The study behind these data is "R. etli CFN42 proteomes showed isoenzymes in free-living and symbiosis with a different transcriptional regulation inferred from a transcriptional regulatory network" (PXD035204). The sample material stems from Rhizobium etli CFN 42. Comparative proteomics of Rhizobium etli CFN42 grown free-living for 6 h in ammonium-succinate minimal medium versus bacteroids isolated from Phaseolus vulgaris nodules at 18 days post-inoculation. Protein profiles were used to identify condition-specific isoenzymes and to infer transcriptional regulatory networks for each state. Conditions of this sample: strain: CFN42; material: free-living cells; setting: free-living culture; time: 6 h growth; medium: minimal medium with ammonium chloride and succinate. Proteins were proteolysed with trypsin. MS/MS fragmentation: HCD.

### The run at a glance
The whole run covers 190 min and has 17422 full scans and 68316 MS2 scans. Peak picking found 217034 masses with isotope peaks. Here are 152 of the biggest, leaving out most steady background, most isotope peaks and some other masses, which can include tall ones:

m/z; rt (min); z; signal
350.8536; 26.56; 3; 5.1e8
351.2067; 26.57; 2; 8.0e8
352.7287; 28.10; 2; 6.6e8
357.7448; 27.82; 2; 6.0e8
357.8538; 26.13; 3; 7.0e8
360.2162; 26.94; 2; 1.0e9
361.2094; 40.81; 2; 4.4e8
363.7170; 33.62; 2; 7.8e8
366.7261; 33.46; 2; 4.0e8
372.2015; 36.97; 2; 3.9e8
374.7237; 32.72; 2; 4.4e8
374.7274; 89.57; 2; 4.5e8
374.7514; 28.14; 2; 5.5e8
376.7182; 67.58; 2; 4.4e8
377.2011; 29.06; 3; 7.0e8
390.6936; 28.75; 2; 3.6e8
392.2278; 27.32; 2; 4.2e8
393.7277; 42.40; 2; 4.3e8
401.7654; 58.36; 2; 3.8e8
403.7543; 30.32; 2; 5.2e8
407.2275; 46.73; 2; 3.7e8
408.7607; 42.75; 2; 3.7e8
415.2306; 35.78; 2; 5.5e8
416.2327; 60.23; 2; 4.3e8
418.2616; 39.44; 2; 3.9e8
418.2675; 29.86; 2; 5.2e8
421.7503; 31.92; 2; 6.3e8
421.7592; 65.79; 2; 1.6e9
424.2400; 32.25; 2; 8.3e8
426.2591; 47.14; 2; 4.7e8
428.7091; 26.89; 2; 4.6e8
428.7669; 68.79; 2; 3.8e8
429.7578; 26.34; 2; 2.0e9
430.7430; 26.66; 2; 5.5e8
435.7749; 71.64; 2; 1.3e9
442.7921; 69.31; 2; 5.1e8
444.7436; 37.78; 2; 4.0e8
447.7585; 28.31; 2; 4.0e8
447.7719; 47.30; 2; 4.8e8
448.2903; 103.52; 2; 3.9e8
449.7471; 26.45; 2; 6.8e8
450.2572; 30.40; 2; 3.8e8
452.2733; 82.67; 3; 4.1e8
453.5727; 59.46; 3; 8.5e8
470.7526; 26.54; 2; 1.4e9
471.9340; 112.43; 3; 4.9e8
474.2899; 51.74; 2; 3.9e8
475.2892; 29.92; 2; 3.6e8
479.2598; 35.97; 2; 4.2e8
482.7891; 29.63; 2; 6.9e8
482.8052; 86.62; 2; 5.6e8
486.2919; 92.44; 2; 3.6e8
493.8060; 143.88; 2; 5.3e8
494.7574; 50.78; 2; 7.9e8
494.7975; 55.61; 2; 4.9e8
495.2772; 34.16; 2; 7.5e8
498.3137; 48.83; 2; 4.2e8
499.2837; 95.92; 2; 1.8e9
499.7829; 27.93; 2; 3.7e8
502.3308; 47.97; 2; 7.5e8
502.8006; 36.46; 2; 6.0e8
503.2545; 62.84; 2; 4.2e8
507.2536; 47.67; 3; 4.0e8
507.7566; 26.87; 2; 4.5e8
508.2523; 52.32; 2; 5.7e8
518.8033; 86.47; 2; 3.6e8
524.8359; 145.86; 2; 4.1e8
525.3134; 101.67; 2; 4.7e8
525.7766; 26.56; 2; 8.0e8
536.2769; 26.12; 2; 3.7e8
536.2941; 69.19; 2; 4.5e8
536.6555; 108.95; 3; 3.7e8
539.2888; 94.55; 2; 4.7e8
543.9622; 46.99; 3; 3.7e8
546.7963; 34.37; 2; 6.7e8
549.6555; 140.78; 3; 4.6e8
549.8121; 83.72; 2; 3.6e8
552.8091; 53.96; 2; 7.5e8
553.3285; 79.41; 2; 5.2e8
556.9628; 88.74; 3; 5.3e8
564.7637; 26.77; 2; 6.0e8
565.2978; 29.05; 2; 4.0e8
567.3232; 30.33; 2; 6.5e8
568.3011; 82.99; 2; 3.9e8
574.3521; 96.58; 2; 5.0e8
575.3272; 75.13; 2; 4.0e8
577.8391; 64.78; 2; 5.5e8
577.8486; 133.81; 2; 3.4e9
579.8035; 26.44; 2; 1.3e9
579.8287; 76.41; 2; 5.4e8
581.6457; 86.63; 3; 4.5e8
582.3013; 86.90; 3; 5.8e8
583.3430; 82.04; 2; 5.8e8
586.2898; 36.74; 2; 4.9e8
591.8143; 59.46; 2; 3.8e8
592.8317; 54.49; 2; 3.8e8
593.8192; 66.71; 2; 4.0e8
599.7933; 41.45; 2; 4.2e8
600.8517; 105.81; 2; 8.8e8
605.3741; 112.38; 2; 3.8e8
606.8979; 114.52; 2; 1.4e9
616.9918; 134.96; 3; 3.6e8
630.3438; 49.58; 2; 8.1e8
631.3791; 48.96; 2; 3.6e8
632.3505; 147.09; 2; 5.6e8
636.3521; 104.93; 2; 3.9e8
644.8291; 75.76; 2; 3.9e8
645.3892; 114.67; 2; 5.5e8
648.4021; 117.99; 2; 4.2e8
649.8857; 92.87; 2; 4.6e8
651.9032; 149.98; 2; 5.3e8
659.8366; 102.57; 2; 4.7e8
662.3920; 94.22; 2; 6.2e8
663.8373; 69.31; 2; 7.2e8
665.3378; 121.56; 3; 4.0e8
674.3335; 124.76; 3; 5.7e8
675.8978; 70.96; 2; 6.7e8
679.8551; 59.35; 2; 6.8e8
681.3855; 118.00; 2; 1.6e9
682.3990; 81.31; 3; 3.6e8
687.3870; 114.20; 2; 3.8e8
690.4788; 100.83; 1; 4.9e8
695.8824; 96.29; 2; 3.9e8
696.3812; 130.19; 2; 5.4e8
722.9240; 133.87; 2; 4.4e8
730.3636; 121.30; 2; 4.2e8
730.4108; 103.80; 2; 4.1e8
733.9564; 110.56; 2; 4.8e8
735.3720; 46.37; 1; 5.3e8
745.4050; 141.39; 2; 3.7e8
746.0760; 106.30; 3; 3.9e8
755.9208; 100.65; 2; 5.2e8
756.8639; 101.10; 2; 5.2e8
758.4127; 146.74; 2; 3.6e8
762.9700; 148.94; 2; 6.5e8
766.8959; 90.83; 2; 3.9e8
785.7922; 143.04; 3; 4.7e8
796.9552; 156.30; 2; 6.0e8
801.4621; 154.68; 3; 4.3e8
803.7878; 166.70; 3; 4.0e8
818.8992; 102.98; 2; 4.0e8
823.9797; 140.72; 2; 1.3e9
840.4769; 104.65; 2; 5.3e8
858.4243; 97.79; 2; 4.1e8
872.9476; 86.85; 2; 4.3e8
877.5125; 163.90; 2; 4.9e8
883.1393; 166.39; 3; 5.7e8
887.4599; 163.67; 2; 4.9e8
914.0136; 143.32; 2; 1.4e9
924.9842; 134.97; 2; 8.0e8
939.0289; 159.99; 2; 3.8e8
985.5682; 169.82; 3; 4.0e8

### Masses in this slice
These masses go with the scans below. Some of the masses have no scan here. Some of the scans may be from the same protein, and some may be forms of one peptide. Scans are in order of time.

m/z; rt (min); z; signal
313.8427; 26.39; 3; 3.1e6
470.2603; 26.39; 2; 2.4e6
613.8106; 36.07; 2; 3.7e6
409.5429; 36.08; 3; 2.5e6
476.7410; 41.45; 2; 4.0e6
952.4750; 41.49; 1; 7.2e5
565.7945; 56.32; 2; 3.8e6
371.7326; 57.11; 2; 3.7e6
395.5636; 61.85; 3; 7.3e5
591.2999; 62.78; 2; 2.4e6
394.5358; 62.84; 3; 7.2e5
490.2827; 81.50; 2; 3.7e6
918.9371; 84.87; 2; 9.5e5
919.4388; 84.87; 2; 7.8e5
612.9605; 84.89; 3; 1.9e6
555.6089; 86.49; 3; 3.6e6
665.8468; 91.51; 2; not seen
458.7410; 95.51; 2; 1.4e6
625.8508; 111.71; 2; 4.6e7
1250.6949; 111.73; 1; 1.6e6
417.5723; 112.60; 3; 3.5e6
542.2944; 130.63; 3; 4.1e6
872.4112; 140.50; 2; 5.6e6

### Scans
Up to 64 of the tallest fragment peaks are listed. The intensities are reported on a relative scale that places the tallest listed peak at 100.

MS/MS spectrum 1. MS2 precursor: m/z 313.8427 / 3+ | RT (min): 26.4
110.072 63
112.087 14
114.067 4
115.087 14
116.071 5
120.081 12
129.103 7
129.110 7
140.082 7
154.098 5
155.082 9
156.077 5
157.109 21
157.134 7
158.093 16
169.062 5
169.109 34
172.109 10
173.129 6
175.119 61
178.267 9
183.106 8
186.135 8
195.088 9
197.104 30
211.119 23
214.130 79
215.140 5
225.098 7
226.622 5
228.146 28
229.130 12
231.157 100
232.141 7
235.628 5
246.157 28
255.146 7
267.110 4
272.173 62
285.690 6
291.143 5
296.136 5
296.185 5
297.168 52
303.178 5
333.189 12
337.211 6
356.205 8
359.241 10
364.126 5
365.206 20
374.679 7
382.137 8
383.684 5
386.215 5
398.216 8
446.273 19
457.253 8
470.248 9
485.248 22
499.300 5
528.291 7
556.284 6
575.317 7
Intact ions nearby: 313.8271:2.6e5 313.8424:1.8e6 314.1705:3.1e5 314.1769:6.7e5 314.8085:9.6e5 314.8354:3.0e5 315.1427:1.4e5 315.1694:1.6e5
Peaks accounted for: 175.119: y1 +R, 246.157: y2 +A, 359.241: y3 +L, 446.273: y4 +S, 575.317: y5 +E, 228.146: b2 +AR, 365.206: b3 +H, 183.106: b3++, 291.143: b5++ +ES, 157.109: y1-H2O, 158.093: y1-NH3, 229.130: y2-NH3, 211.119: b2-NH3, 337.211: a3, 110.072: imm. H, 112.087: imm. R-NH3
Hits:
* ARHESLAR | 99%

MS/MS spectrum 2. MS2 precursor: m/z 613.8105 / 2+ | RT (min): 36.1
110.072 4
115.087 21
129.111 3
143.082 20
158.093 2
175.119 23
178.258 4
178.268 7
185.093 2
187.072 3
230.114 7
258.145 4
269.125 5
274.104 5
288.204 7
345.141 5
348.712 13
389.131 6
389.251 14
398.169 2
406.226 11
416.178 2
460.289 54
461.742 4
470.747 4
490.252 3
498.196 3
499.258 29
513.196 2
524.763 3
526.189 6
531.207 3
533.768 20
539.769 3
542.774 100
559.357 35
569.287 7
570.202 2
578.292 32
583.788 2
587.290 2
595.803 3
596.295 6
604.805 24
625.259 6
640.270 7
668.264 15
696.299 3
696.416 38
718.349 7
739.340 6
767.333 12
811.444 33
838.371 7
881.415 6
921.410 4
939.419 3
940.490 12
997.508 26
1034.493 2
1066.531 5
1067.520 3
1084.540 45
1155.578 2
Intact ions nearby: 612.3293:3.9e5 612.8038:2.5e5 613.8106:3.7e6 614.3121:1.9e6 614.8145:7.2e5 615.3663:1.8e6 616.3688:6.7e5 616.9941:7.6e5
Peaks accounted for: 175.119: y1 +R, 288.204: y2 +L, 389.251: y3 +T, 460.289: y4 +A, 559.357: y5 +V, 696.416: y6 +H, 348.712: y6++, 811.444: y7 +D, 406.226: y7++, 940.490: y8 +E, 470.747: y8++, 997.508: y9 +G, 499.258: y9++, 1084.540: y10 +S, 542.774: y10++, 1155.578: y11 +A, 578.292: y11++, 143.082: b2 +AA, 230.114: b3 +S, 416.178: b5 +GE, 531.207: b6 +D, 668.264: b7 +H, 767.333: b8 +V, 838.371: b9 +A, 939.419: b10 +T, 158.093: y1-NH3, 461.742: y8-H2O++, 490.252: y9-H2O++, 1066.531: y10-H2O, 1067.520: y10-NH3, 533.768: y10-H2O++, 569.287: y11-H2O++, 269.125: b4-H2O, 398.169: b5-H2O, 513.196: b6-H2O, 921.410: b10-H2O, 1034.493: b11-H2O, 115.087: a2, 640.270: a7, 739.340: a8, 604.805: precursor-H2O++, 187.072: int. GE, 274.104: int. SGE, 345.141: int. ASGE, 389.131: int. SGED, 110.072: imm. H
Hits:
* AASGEDHVATLR | 99%

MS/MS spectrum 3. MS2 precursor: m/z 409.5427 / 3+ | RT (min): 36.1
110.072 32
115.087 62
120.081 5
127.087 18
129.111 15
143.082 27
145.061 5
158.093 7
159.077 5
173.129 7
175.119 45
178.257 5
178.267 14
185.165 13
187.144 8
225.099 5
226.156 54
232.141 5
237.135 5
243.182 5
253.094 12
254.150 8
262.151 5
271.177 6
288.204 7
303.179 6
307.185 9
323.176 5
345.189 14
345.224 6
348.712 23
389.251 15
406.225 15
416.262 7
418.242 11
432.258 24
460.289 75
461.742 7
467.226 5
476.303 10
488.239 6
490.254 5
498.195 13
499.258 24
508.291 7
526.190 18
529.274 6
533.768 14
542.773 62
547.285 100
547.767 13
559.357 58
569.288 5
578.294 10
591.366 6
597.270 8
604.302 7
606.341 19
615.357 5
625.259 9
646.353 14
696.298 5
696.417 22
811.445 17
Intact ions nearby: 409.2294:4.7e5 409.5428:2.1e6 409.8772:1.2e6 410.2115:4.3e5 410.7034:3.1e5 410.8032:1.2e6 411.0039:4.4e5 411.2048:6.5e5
Same neutral mass as scan 2, in a different charge state and at about the same time. Shared peaks include that scan's y5, y6, y6++, y7, y7++, y9++, y10++ and y11++.
Peaks accounted for: 175.119: y1 +R, 288.204: y2 +L, 389.251: y3 +T, 460.289: y4 +A, 559.357: y5 +V, 696.417: y6 +H, 348.712: y6++, 811.445: y7 +D, 406.225: y7++, 499.258: y9++ +GE, 542.773: y10++ +S, 578.294: y11++ +A, 143.082: b2 +AA, 158.093: y1-NH3, 271.177: y2-NH3, 461.742: y8-H2O++, 490.254: y9-H2O++, 533.768: y10-H2O++, 569.288: y11-H2O++, 115.087: a2, 145.061: int. SG, 159.077: int. AS, 225.099: int. DH-CO, 237.135: int. HV, 253.094: int. DH, 110.072: imm. H
Hits:
* AASGEDHVATLR | 99%

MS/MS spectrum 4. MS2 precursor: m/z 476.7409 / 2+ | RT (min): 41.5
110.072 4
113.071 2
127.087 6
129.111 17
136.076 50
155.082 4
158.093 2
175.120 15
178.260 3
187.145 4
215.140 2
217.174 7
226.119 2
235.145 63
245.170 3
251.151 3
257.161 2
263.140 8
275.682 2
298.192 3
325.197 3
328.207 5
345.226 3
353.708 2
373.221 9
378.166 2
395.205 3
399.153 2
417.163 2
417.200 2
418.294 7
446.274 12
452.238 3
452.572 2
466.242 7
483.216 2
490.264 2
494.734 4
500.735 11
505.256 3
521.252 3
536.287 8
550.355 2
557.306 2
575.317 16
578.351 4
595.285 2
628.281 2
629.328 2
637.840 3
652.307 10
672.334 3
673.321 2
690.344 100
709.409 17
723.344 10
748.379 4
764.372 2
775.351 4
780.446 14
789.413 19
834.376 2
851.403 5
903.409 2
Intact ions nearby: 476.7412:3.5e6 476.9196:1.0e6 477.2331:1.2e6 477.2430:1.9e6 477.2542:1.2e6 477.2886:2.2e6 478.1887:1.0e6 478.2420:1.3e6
Peaks accounted for: 175.120: y1 +R, 345.226: y3 +AV, 446.274: y4 +T, 575.317: y5 +E, 690.344: y6 +D, 789.413: y7 +V, 263.140: b2 +YV, 378.166: b3 +D, 158.093: y1-NH3, 257.161: y2-NH3, 557.306: y5-H2O, 672.334: y6-H2O, 673.321: y6-NH3, 235.145: a2, 417.163: int. DETA, 136.076: imm. Y
Hits:
* YVDETAVR | 99%

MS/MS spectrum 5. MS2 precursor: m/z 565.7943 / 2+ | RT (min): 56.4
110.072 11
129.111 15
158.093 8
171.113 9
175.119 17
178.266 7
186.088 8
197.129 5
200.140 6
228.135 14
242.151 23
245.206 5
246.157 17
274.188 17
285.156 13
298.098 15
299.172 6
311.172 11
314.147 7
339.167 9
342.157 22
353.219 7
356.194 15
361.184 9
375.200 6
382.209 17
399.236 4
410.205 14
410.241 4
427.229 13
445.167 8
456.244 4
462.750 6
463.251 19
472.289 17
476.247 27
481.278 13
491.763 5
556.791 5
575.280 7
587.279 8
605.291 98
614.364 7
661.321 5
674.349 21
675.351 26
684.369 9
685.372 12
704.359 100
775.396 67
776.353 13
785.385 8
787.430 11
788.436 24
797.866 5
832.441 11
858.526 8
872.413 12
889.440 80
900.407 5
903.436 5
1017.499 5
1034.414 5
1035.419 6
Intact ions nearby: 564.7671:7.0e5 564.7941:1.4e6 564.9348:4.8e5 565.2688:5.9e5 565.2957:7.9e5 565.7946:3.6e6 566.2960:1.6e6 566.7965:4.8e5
Peaks accounted for: 175.119: y1 +R, 246.157: y2 +A, 375.200: y3 +E, 476.247: y4 +T, 605.291: y5 +E, 704.359: y6 +V, 775.396: y7 +A, 889.440: y8 +N, 242.151: b3 +AGL, 356.194: b4 +N, 427.229: b5 +A, 158.093: y1-NH3, 587.279: y5-H2O, 872.413: y8-NH3, 339.167: b4-NH3, 410.205: b5-NH3, 399.236: a5, 556.791: precursor-H2O++, 171.113: int. GL, 186.088: int. NA, 200.140: int. LN-CO, 228.135: int. LN, 285.156: int. GLN, 299.172: int. LNA
Hits:
* AGLNAVETEAR | 99%

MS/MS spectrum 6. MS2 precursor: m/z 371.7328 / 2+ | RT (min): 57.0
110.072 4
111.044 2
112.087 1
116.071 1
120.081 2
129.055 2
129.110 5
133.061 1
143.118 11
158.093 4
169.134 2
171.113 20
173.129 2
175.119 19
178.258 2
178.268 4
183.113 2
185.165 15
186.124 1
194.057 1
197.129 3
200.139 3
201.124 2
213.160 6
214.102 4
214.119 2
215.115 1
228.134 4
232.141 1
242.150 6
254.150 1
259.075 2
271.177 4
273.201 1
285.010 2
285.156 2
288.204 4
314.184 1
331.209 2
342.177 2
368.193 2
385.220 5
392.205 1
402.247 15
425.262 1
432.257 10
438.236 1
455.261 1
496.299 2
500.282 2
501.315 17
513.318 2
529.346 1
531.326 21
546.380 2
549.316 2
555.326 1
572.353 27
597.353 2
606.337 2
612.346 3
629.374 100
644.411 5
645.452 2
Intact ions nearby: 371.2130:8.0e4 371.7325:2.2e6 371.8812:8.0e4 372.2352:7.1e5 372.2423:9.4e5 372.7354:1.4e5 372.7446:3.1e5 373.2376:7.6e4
Peaks accounted for: 175.119: y1 +R, 288.204: y2 +L, 402.247: y3 +N, 501.315: y4 +V, 572.353: y5 +A, 629.374: y6 +G, 171.113: b2 +LG, 242.150: b3 +A, 455.261: b5 +VN, 158.093: y1-NH3, 271.177: y2-NH3, 385.220: y3-NH3, 555.326: y5-NH3, 612.346: y6-NH3, 438.236: b5-NH3, 143.118: a2, 186.124: int. VN-CO, 200.139: int. NL-CO, 214.119: int. VN, 228.134: int. NL, 285.156: int. AVN, 342.177: int. GAVN, 112.087: imm. R-NH3
Hits:
* LGAVNLR | 99%

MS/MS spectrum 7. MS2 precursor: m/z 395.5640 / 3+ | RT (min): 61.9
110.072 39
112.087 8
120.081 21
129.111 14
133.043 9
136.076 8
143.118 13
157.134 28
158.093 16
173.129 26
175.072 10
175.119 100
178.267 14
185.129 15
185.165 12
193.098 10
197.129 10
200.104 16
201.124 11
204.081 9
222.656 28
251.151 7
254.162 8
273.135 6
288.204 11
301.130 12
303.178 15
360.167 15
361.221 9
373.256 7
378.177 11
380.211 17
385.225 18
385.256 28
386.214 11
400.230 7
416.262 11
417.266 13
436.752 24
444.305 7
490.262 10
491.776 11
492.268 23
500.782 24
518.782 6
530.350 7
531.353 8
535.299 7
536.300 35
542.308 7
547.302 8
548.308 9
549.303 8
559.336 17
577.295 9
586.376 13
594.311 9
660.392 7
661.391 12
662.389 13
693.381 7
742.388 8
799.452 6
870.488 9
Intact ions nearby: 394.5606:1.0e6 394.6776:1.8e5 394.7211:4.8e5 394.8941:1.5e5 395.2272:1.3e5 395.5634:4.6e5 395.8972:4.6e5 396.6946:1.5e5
Peaks accounted for: 175.119: y1 +R, 444.305: y3 +IR, 222.656: y3++, 559.336: y4 +D, 380.211: y6++ +AE, 436.752: y7++ +L, 500.782: y8++ +Q, 536.300: y9++ +A, 185.129: b2 +LA, 158.093: y1-NH3, 542.308: y4-NH3, 742.388: y6-NH3, 491.776: y8-H2O++, 492.268: y8-NH3++, 157.134: a2, 112.087: imm. R-NH3
Hits:
* LAQLAEDIRR | 99%

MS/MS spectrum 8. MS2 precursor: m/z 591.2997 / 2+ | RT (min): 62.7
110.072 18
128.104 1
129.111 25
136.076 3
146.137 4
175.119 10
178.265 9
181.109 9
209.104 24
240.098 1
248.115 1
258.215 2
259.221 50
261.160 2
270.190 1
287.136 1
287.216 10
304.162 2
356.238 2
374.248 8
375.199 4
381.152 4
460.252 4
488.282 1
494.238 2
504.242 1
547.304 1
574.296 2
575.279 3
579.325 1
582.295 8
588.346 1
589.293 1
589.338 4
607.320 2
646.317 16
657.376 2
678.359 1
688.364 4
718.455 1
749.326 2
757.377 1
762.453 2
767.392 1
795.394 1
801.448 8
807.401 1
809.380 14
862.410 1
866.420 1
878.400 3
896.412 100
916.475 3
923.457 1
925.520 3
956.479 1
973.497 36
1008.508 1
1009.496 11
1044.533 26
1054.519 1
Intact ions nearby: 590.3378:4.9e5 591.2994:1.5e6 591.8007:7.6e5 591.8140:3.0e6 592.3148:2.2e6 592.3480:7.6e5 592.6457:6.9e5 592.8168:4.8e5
Peaks accounted for: 175.119: y1 +R, 304.162: y2 +E, 375.199: y3 +A, 504.242: y4 +E, 575.279: y5 +A, 688.364: y6 +L, 801.448: y7 +L, 916.475: y8 +D, 973.497: y9 +G, 1044.533: y10 +A, 209.104: b2 +HA, 381.152: b4 +GD, 494.238: b5 +L, 607.320: b6 +L, 678.359: b7 +A, 807.401: b8 +E, 287.136: y2-NH3, 956.479: y9-NH3, 248.115: b3-H2O, 181.109: a2, 579.325: a6, 582.295: precursor-H2O++, 110.072: imm. H
Hits:
* HAGDLLAEAER | 99%

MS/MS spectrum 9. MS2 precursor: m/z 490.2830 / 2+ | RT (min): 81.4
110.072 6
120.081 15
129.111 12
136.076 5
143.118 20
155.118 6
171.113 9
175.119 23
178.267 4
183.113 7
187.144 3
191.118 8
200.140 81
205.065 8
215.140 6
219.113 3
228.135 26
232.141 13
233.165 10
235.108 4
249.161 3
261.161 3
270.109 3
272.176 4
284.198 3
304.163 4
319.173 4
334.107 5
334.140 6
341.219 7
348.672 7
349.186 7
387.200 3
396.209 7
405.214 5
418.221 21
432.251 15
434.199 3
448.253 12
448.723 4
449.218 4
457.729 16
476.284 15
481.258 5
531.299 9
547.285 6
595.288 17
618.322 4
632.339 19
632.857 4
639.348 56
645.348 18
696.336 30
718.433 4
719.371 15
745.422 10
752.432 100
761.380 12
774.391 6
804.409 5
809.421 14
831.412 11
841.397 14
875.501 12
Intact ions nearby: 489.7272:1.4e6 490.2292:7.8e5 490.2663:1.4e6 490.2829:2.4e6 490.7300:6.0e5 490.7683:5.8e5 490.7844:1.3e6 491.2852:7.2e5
Peaks accounted for: 175.119: y1 +R, 476.284: y4 +STI, 639.348: y5 +Y, 752.432: y6 +I, 228.135: b2 +NI, 341.219: b3 +I, 200.140: a2, 136.076: imm. Y
Hits:
* NIIYSTIR | 95%
Likely also present: GLLTM[+15.9949]VSSR [z=2] - 171.113: b2, 284.198: b3, 349.186: y3, 448.253: y4, 595.288: y5, 696.336: y6, 809.421: y7

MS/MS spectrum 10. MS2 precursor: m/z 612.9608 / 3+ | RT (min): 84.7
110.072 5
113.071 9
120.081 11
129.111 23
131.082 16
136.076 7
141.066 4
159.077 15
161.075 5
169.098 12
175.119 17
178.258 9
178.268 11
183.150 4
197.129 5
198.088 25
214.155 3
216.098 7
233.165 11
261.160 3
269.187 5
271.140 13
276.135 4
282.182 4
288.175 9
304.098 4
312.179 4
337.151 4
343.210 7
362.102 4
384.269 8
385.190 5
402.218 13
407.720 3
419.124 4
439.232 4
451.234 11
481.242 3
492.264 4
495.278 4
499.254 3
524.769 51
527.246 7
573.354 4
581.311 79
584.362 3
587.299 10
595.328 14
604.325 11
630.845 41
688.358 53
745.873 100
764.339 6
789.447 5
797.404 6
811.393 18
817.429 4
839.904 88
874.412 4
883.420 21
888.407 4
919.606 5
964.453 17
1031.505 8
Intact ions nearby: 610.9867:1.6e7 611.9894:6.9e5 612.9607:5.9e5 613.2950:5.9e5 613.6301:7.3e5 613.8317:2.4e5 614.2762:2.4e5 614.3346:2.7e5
Peaks accounted for: 175.119: y1 +R, 343.210: y3 +PA, 407.720: y8++, 451.234: y9++ +S, 524.769: y10++ +F, 581.311: y11++ +I, 630.845: y12++ +V, 688.358: y13++ +D, 745.873: y14++ +D, 811.393: y15++ +M, 839.904: y16++ +G, 883.420: y17++ +S, 159.077: b2 +AS, 216.098: b3 +G, 797.404: y8-NH3, 1031.505: y10-NH3, 874.412: y17-H2O++, 141.066: b2-H2O, 198.088: b3-H2O, 131.082: a2, 169.098: int. PA, 233.165: int. IF-CO, 261.160: int. IF, 304.098: int. GMD, 362.102: int. MDD, 419.124: int. GMDD, 120.081: imm. F
Hits:
* ASGMDDVIFSGSGNRPAR | 99%

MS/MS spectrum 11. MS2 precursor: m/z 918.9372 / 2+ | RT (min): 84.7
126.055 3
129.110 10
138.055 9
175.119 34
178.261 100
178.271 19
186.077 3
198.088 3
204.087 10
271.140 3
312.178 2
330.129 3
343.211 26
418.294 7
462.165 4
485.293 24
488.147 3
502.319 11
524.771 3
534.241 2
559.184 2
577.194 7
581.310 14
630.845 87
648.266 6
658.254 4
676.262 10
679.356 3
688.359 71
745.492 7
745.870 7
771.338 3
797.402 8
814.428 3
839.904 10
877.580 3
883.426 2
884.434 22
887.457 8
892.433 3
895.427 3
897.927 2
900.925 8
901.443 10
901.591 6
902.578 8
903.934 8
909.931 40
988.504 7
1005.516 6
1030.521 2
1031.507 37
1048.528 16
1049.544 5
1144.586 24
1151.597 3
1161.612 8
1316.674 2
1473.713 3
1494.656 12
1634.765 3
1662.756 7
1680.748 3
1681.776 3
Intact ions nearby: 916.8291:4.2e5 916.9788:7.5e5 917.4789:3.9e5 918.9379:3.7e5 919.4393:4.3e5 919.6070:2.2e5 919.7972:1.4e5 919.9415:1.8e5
Same neutral mass as scan 10, at another charge and at about the same time. Shared peaks include that scan's y3, y10++, y11++, y12++, y13++, y14++, y16++ and y17++.
Peaks accounted for: 175.119: y1 +R, 343.211: y3 +PA, 814.428: y8, 1048.528: y10 +FS, 524.771: y10++, 1161.612: y11 +I, 581.310: y11++, 630.845: y12++ +V, 688.359: y13++ +D, 745.870: y14++ +D, 839.904: y16++ +GM, 883.426: y17++ +S, 462.165: b5, 577.194: b6 +D, 676.262: b7 +V, 1494.656: b15, 1662.756: b17 +PA, 797.402: y8-NH3, 884.434: y9-NH3, 1030.521: y10-H2O, 1031.507: y10-NH3, 1144.586: y11-NH3, 679.356: y13-H2O++, 1473.713: y14-NH3, 198.088: b3-H2O, 559.184: b6-H2O, 658.254: b7-H2O, 771.338: b8-H2O, 648.266: a7, 1634.765: a17, 909.931: precursor-H2O++, 330.129: int. DDV
Hits:
* ASGMDDVIFSGSGNRPAR | 99%

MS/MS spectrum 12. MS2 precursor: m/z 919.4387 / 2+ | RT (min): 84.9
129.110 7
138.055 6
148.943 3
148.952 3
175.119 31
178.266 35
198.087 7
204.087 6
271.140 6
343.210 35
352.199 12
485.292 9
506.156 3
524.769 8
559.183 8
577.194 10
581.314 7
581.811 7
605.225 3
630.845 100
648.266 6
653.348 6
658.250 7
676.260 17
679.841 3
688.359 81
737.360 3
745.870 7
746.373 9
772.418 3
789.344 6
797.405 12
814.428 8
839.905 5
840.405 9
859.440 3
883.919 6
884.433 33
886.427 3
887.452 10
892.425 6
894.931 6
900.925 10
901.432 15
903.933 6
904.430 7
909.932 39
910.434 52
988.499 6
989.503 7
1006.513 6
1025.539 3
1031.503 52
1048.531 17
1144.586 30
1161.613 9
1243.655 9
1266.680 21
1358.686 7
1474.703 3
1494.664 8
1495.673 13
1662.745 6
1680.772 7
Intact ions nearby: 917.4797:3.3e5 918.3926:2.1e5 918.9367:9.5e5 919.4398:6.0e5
Peaks accounted for: 175.119: y1 +R, 343.210: y3 +PA, 814.428: y8, 1048.531: y10 +FS, 524.769: y10++, 1161.613: y11 +I, 581.314: y11++, 630.845: y12++ +V, 688.359: y13++ +D, 745.870: y14++ +D, 839.905: y16++ +GM, 577.194: b6, 676.260: b7 +V, 789.344: b8 +I, 1494.664: b15, 1662.745: b17 +PA, 653.348: y6-NH3, 797.405: y8-NH3, 884.433: y9-NH3, 1031.503: y10-NH3, 1144.586: y11-NH3, 1243.655: y12-NH3, 1358.686: y13-NH3, 679.841: y13-NH3++, 737.360: y14-NH3++, 198.087: b3-H2O, 559.183: b6-H2O, 658.250: b7-H2O, 648.266: a7, 909.932: precursor-H2O++, 581.811: y11++ iso1, 746.373: y14++ iso1, 840.405: y16++ iso1, 910.434: precursor-H2O++ iso1, 1495.673: b15 iso1
Hits:
* ASGMDDVIFSGSGNRPAR via the M+1 peak | 99%

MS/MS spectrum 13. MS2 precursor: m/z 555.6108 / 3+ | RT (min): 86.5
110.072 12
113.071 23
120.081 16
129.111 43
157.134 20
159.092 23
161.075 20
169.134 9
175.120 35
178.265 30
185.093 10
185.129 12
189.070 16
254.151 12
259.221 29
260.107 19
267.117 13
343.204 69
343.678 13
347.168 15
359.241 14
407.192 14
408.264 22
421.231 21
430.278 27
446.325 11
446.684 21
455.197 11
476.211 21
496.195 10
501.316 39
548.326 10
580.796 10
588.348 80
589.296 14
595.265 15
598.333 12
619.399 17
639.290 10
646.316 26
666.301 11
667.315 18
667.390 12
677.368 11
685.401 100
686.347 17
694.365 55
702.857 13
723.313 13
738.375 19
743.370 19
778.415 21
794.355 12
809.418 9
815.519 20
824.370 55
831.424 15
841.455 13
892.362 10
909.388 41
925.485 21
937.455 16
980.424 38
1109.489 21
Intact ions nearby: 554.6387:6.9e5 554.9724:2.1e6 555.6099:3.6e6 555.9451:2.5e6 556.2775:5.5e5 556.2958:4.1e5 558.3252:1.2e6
Peaks accounted for: 175.120: y1 +R, 359.241: y3 +AL, 430.278: y4 +A, 501.316: y5 +A, 588.348: y6 +S, 685.401: y7 +P, 343.204: y7++, 496.195: b4, 595.265: b5 +V, 666.301: b6 +A, 794.355: b8 +GA, 909.388: b9 +D, 455.197: b9++, 980.424: b10 +A, 667.390: y7-H2O, 925.485: y10-NH3, 157.134: int. AL-CO, 185.093: int. PS, 185.129: int. AL, 110.072: imm. H, 159.092: imm. W
Hits:
* WDGHVAGADAPSAAALR | 99%

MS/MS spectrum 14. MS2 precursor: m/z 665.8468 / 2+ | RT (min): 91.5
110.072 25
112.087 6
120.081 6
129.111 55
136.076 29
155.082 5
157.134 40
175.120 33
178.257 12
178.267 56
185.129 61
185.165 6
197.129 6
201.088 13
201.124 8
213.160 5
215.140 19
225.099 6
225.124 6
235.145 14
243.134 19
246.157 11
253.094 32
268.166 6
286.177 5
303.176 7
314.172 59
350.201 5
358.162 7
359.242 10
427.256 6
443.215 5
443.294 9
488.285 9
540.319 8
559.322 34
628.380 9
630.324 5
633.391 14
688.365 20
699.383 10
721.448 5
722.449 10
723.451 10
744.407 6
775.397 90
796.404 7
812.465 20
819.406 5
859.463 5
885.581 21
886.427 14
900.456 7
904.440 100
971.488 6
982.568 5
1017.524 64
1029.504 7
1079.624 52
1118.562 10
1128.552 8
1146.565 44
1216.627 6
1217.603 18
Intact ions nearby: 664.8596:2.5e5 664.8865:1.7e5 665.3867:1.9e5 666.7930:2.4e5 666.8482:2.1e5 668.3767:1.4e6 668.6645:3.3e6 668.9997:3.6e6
Peaks accounted for: 175.120: y1 +R, 246.157: y2 +A, 359.242: y3 +I, 488.285: y4 +E, 559.322: y5 +A, 688.365: y6 +E, 775.397: y7 +S, 904.440: y8 +E, 1017.524: y9 +L, 1146.565: y10 +E, 1217.603: y11 +A, 185.129: b2 +LA, 314.172: b3 +E, 427.256: b4 +L, 886.427: y8-H2O, 1128.552: y10-H2O, 157.134: a2, 286.177: a3, 201.088: int. AE, 215.140: int. EL-CO, 225.124: int. EL-H2O, 243.134: int. EL, 443.215: int. AELE, 112.087: imm. R-NH3
Hits:
* LAELESEAEIAR | 99%

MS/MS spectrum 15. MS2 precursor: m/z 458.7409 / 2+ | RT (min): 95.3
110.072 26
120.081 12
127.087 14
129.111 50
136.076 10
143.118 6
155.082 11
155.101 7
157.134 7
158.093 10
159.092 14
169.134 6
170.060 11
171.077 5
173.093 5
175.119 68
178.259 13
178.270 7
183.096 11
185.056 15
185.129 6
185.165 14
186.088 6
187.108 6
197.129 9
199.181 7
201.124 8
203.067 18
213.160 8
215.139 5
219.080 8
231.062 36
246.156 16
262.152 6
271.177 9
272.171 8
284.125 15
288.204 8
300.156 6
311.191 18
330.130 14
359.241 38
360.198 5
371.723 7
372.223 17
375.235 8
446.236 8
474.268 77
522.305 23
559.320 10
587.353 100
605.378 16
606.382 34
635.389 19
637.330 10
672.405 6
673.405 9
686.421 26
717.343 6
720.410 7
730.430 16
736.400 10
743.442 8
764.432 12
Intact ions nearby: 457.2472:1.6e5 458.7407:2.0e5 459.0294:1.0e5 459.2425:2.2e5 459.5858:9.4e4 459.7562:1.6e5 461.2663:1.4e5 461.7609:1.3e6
Peaks accounted for: 175.119: y1 +R, 288.204: y2 +I, 359.241: y3 +A, 474.268: y4 +D, 587.353: y5 +I, 686.421: y6 +V, 231.062: b2 +DD, 330.130: b3 +V, 158.093: y1-NH3, 271.177: y2-NH3, 203.067: a2, 300.156: int. IDA
Hits:
* DDVIDAIR | 99%

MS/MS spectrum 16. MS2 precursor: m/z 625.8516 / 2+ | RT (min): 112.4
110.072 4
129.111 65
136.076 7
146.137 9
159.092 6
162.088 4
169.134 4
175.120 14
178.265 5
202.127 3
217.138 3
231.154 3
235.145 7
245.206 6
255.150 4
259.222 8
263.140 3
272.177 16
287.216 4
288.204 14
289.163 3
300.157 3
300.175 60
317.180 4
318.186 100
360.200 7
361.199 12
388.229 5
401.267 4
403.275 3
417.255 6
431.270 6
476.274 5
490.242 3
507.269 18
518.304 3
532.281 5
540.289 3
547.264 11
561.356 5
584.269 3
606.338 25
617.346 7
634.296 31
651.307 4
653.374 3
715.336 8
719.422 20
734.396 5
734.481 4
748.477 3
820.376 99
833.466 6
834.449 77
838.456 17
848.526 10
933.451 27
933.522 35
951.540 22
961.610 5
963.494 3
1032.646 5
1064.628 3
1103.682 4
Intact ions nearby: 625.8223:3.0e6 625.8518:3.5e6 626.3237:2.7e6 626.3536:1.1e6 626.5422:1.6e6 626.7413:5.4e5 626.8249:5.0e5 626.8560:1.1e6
Peaks accounted for: 175.120: y1 +R, 288.204: y2 +I, 540.289: y4 +HD, 653.374: y5 +L, 838.456: y7 +GQ, 951.540: y8 +I, 476.274: y8++, 1064.628: y9 +L, 300.175: b2 +WL, 318.186: y5-H2O++, 933.522: y8-H2O, 272.177: a2, 617.346: precursor-NH3++, 110.072: imm. H, 159.092: imm. W
Hits:
* WLIGQLHDIR | 99%

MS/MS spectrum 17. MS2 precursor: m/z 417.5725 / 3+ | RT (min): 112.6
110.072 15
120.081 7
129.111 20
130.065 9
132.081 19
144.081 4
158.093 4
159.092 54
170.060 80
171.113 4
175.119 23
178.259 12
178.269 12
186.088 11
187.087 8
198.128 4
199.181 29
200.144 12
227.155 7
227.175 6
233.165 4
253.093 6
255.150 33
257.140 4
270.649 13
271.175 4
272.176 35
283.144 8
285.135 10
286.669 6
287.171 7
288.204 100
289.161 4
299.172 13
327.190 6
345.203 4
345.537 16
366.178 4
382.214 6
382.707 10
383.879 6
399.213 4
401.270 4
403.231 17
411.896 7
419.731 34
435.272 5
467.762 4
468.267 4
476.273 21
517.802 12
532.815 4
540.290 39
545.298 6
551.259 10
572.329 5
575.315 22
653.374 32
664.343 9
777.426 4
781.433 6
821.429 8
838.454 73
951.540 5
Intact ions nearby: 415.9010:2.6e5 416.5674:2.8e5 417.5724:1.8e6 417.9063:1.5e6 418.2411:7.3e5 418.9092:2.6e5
Same neutral mass as scan 16, at another charge and at about the same time. Recurring here: that scan's y1, y2, y4, y5, y7, y8 and y8++.
Peaks accounted for: 175.119: y1 +R, 288.204: y2 +I, 403.231: y3 +D, 540.290: y4 +H, 270.649: y4++, 653.374: y5 +L, 327.190: y5++, 781.433: y6 +Q, 838.454: y7 +G, 419.731: y7++, 951.540: y8 +I, 476.273: y8++, 532.815: y9++ +L, 158.093: y1-NH3, 271.175: y2-NH3, 382.214: y6-H2O++, 382.707: y6-NH3++, 821.429: y7-NH3, 467.762: y8-NH3++, 272.176: a2, 411.896: precursor-NH3+++, 171.113: int. IG, 186.088: int. GQ, 199.181: int. LI-CO, 227.175: int. LI, 253.093: int. HD, 299.172: int. IGQ, 366.178: int. LHD, 110.072: imm. H, 159.092: imm. W, 468.267: y8-NH3++ iso1
Hits:
* WLIGQLHDIR | 99%

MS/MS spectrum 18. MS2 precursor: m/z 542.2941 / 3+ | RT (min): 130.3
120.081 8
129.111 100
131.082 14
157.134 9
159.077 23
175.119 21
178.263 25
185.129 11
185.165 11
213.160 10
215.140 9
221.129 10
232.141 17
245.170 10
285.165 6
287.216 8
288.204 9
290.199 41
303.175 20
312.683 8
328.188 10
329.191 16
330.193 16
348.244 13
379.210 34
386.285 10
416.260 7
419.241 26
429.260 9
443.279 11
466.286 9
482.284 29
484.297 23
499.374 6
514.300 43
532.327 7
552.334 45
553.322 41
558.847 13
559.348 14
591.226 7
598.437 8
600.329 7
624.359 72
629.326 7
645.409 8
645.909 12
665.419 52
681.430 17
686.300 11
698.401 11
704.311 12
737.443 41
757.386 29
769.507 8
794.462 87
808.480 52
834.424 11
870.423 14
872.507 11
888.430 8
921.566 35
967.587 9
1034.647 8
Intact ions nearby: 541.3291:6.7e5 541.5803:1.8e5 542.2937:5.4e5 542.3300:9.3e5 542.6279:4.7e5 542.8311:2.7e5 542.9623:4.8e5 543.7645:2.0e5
Peaks accounted for: 175.119: y1 +R, 288.204: y2 +L, 482.284: y4 +GH, 553.322: y5 +A, 624.359: y6 +A, 312.683: y6++, 737.443: y7 +I, 808.480: y8 +A, 921.566: y9 +L, 1034.647: y10 +I, 159.077: b2 +TG, 591.226: b6, 704.311: b7 +I, 888.430: b9 +LA, 686.300: b7-H2O, 870.423: b9-H2O, 131.082: a2, 379.210: int. AGHL
Hits:
* TGSDTEILAIAAGHLR | 99%

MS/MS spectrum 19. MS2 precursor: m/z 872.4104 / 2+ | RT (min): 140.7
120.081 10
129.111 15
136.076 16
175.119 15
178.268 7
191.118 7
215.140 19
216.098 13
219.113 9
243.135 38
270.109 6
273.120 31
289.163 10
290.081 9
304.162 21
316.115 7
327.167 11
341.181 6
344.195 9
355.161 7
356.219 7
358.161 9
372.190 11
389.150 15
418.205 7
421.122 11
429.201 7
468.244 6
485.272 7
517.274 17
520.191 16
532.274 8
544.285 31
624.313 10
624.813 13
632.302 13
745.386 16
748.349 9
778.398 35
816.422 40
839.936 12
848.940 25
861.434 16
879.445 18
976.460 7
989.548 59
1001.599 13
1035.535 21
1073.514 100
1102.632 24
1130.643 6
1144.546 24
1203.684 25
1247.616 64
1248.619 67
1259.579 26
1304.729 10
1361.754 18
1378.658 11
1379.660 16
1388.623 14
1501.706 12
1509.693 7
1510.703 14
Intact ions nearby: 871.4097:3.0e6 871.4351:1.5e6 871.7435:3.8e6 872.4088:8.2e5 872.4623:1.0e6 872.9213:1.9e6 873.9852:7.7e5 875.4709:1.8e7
Peaks accounted for: 175.119: y1 +R, 304.162: y2 +E, 532.274: y4 +ID, 748.349: y6 +TD, 861.434: y7 +L, 976.460: y8 +D, 1073.514: y9 +P, 1144.546: y10 +A, 1259.579: y11 +D, 1388.623: y12 +E, 1501.706: y13 +L, 243.135: b2 +IE, 356.219: b3 +L, 215.140: a2, 316.115: int. EDA, 358.161: int. LED, 429.201: int. LEDA
Hits:
* IELEDAPDLTDIDER | 90%

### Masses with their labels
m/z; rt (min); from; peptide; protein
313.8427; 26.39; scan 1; ARHESLAR; smc
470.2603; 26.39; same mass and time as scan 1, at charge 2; ARHESLAR; smc
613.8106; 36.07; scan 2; AASGEDHVATLR; smc
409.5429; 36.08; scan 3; AASGEDHVATLR; smc
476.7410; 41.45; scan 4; YVDETAVR; Methyltransferase protein (Q2K099)
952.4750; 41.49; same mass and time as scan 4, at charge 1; YVDETAVR; Methyltransferase protein (Q2K099)
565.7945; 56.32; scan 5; AGLNAVETEAR; smc
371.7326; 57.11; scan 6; LGAVNLR; smc
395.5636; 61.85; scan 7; LAQLAEDIRR; smc
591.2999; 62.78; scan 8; HAGDLLAEAER; smc
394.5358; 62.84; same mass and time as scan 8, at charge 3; HAGDLLAEAER; smc
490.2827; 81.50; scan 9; NIIYSTIR; Methyltransferase protein (Q2K099)
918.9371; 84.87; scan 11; ASGMDDVIFSGSGNRPAR; smc
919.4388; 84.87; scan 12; ASGMDDVIFSGSGNRPAR via the M+1 peak; smc
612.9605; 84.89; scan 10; ASGMDDVIFSGSGNRPAR; smc
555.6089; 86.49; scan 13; WDGHVAGADAPSAAALR; smc
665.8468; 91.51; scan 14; LAELESEAEIAR; smc
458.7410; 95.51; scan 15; DDVIDAIR; smc
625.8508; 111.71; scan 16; WLIGQLHDIR; Methyltransferase protein (Q2K099)
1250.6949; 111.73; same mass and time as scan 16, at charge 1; WLIGQLHDIR; Methyltransferase protein (Q2K099)
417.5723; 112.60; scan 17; WLIGQLHDIR; Methyltransferase protein (Q2K099)
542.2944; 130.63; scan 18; TGSDTEILAIAAGHLR; Methyltransferase protein (Q2K099)
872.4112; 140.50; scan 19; IELEDAPDLTDIDER; smc

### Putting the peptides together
- Scans 1, 2, 3, 5, 6, 7, 8, 10, 11, 12, 13, 14, 15 and 19: 11 peptides of Chromosome partition protein Smc (smc, Q2KBH5). These scans cover residues 58-75, 321-330, 486-496, 615-631, 638-649, 734-748, 768-775, 798-809, 849-859, 946-952 and 972-979 of its 1153 residues.
- Scans 4, 9, 16, 17 and 18: 4 peptides of Methyltransferase protein (RHE_PE00106, Q2K099). These scans cover residues 65-74, 167-190 and 337-344 of its 347 residues.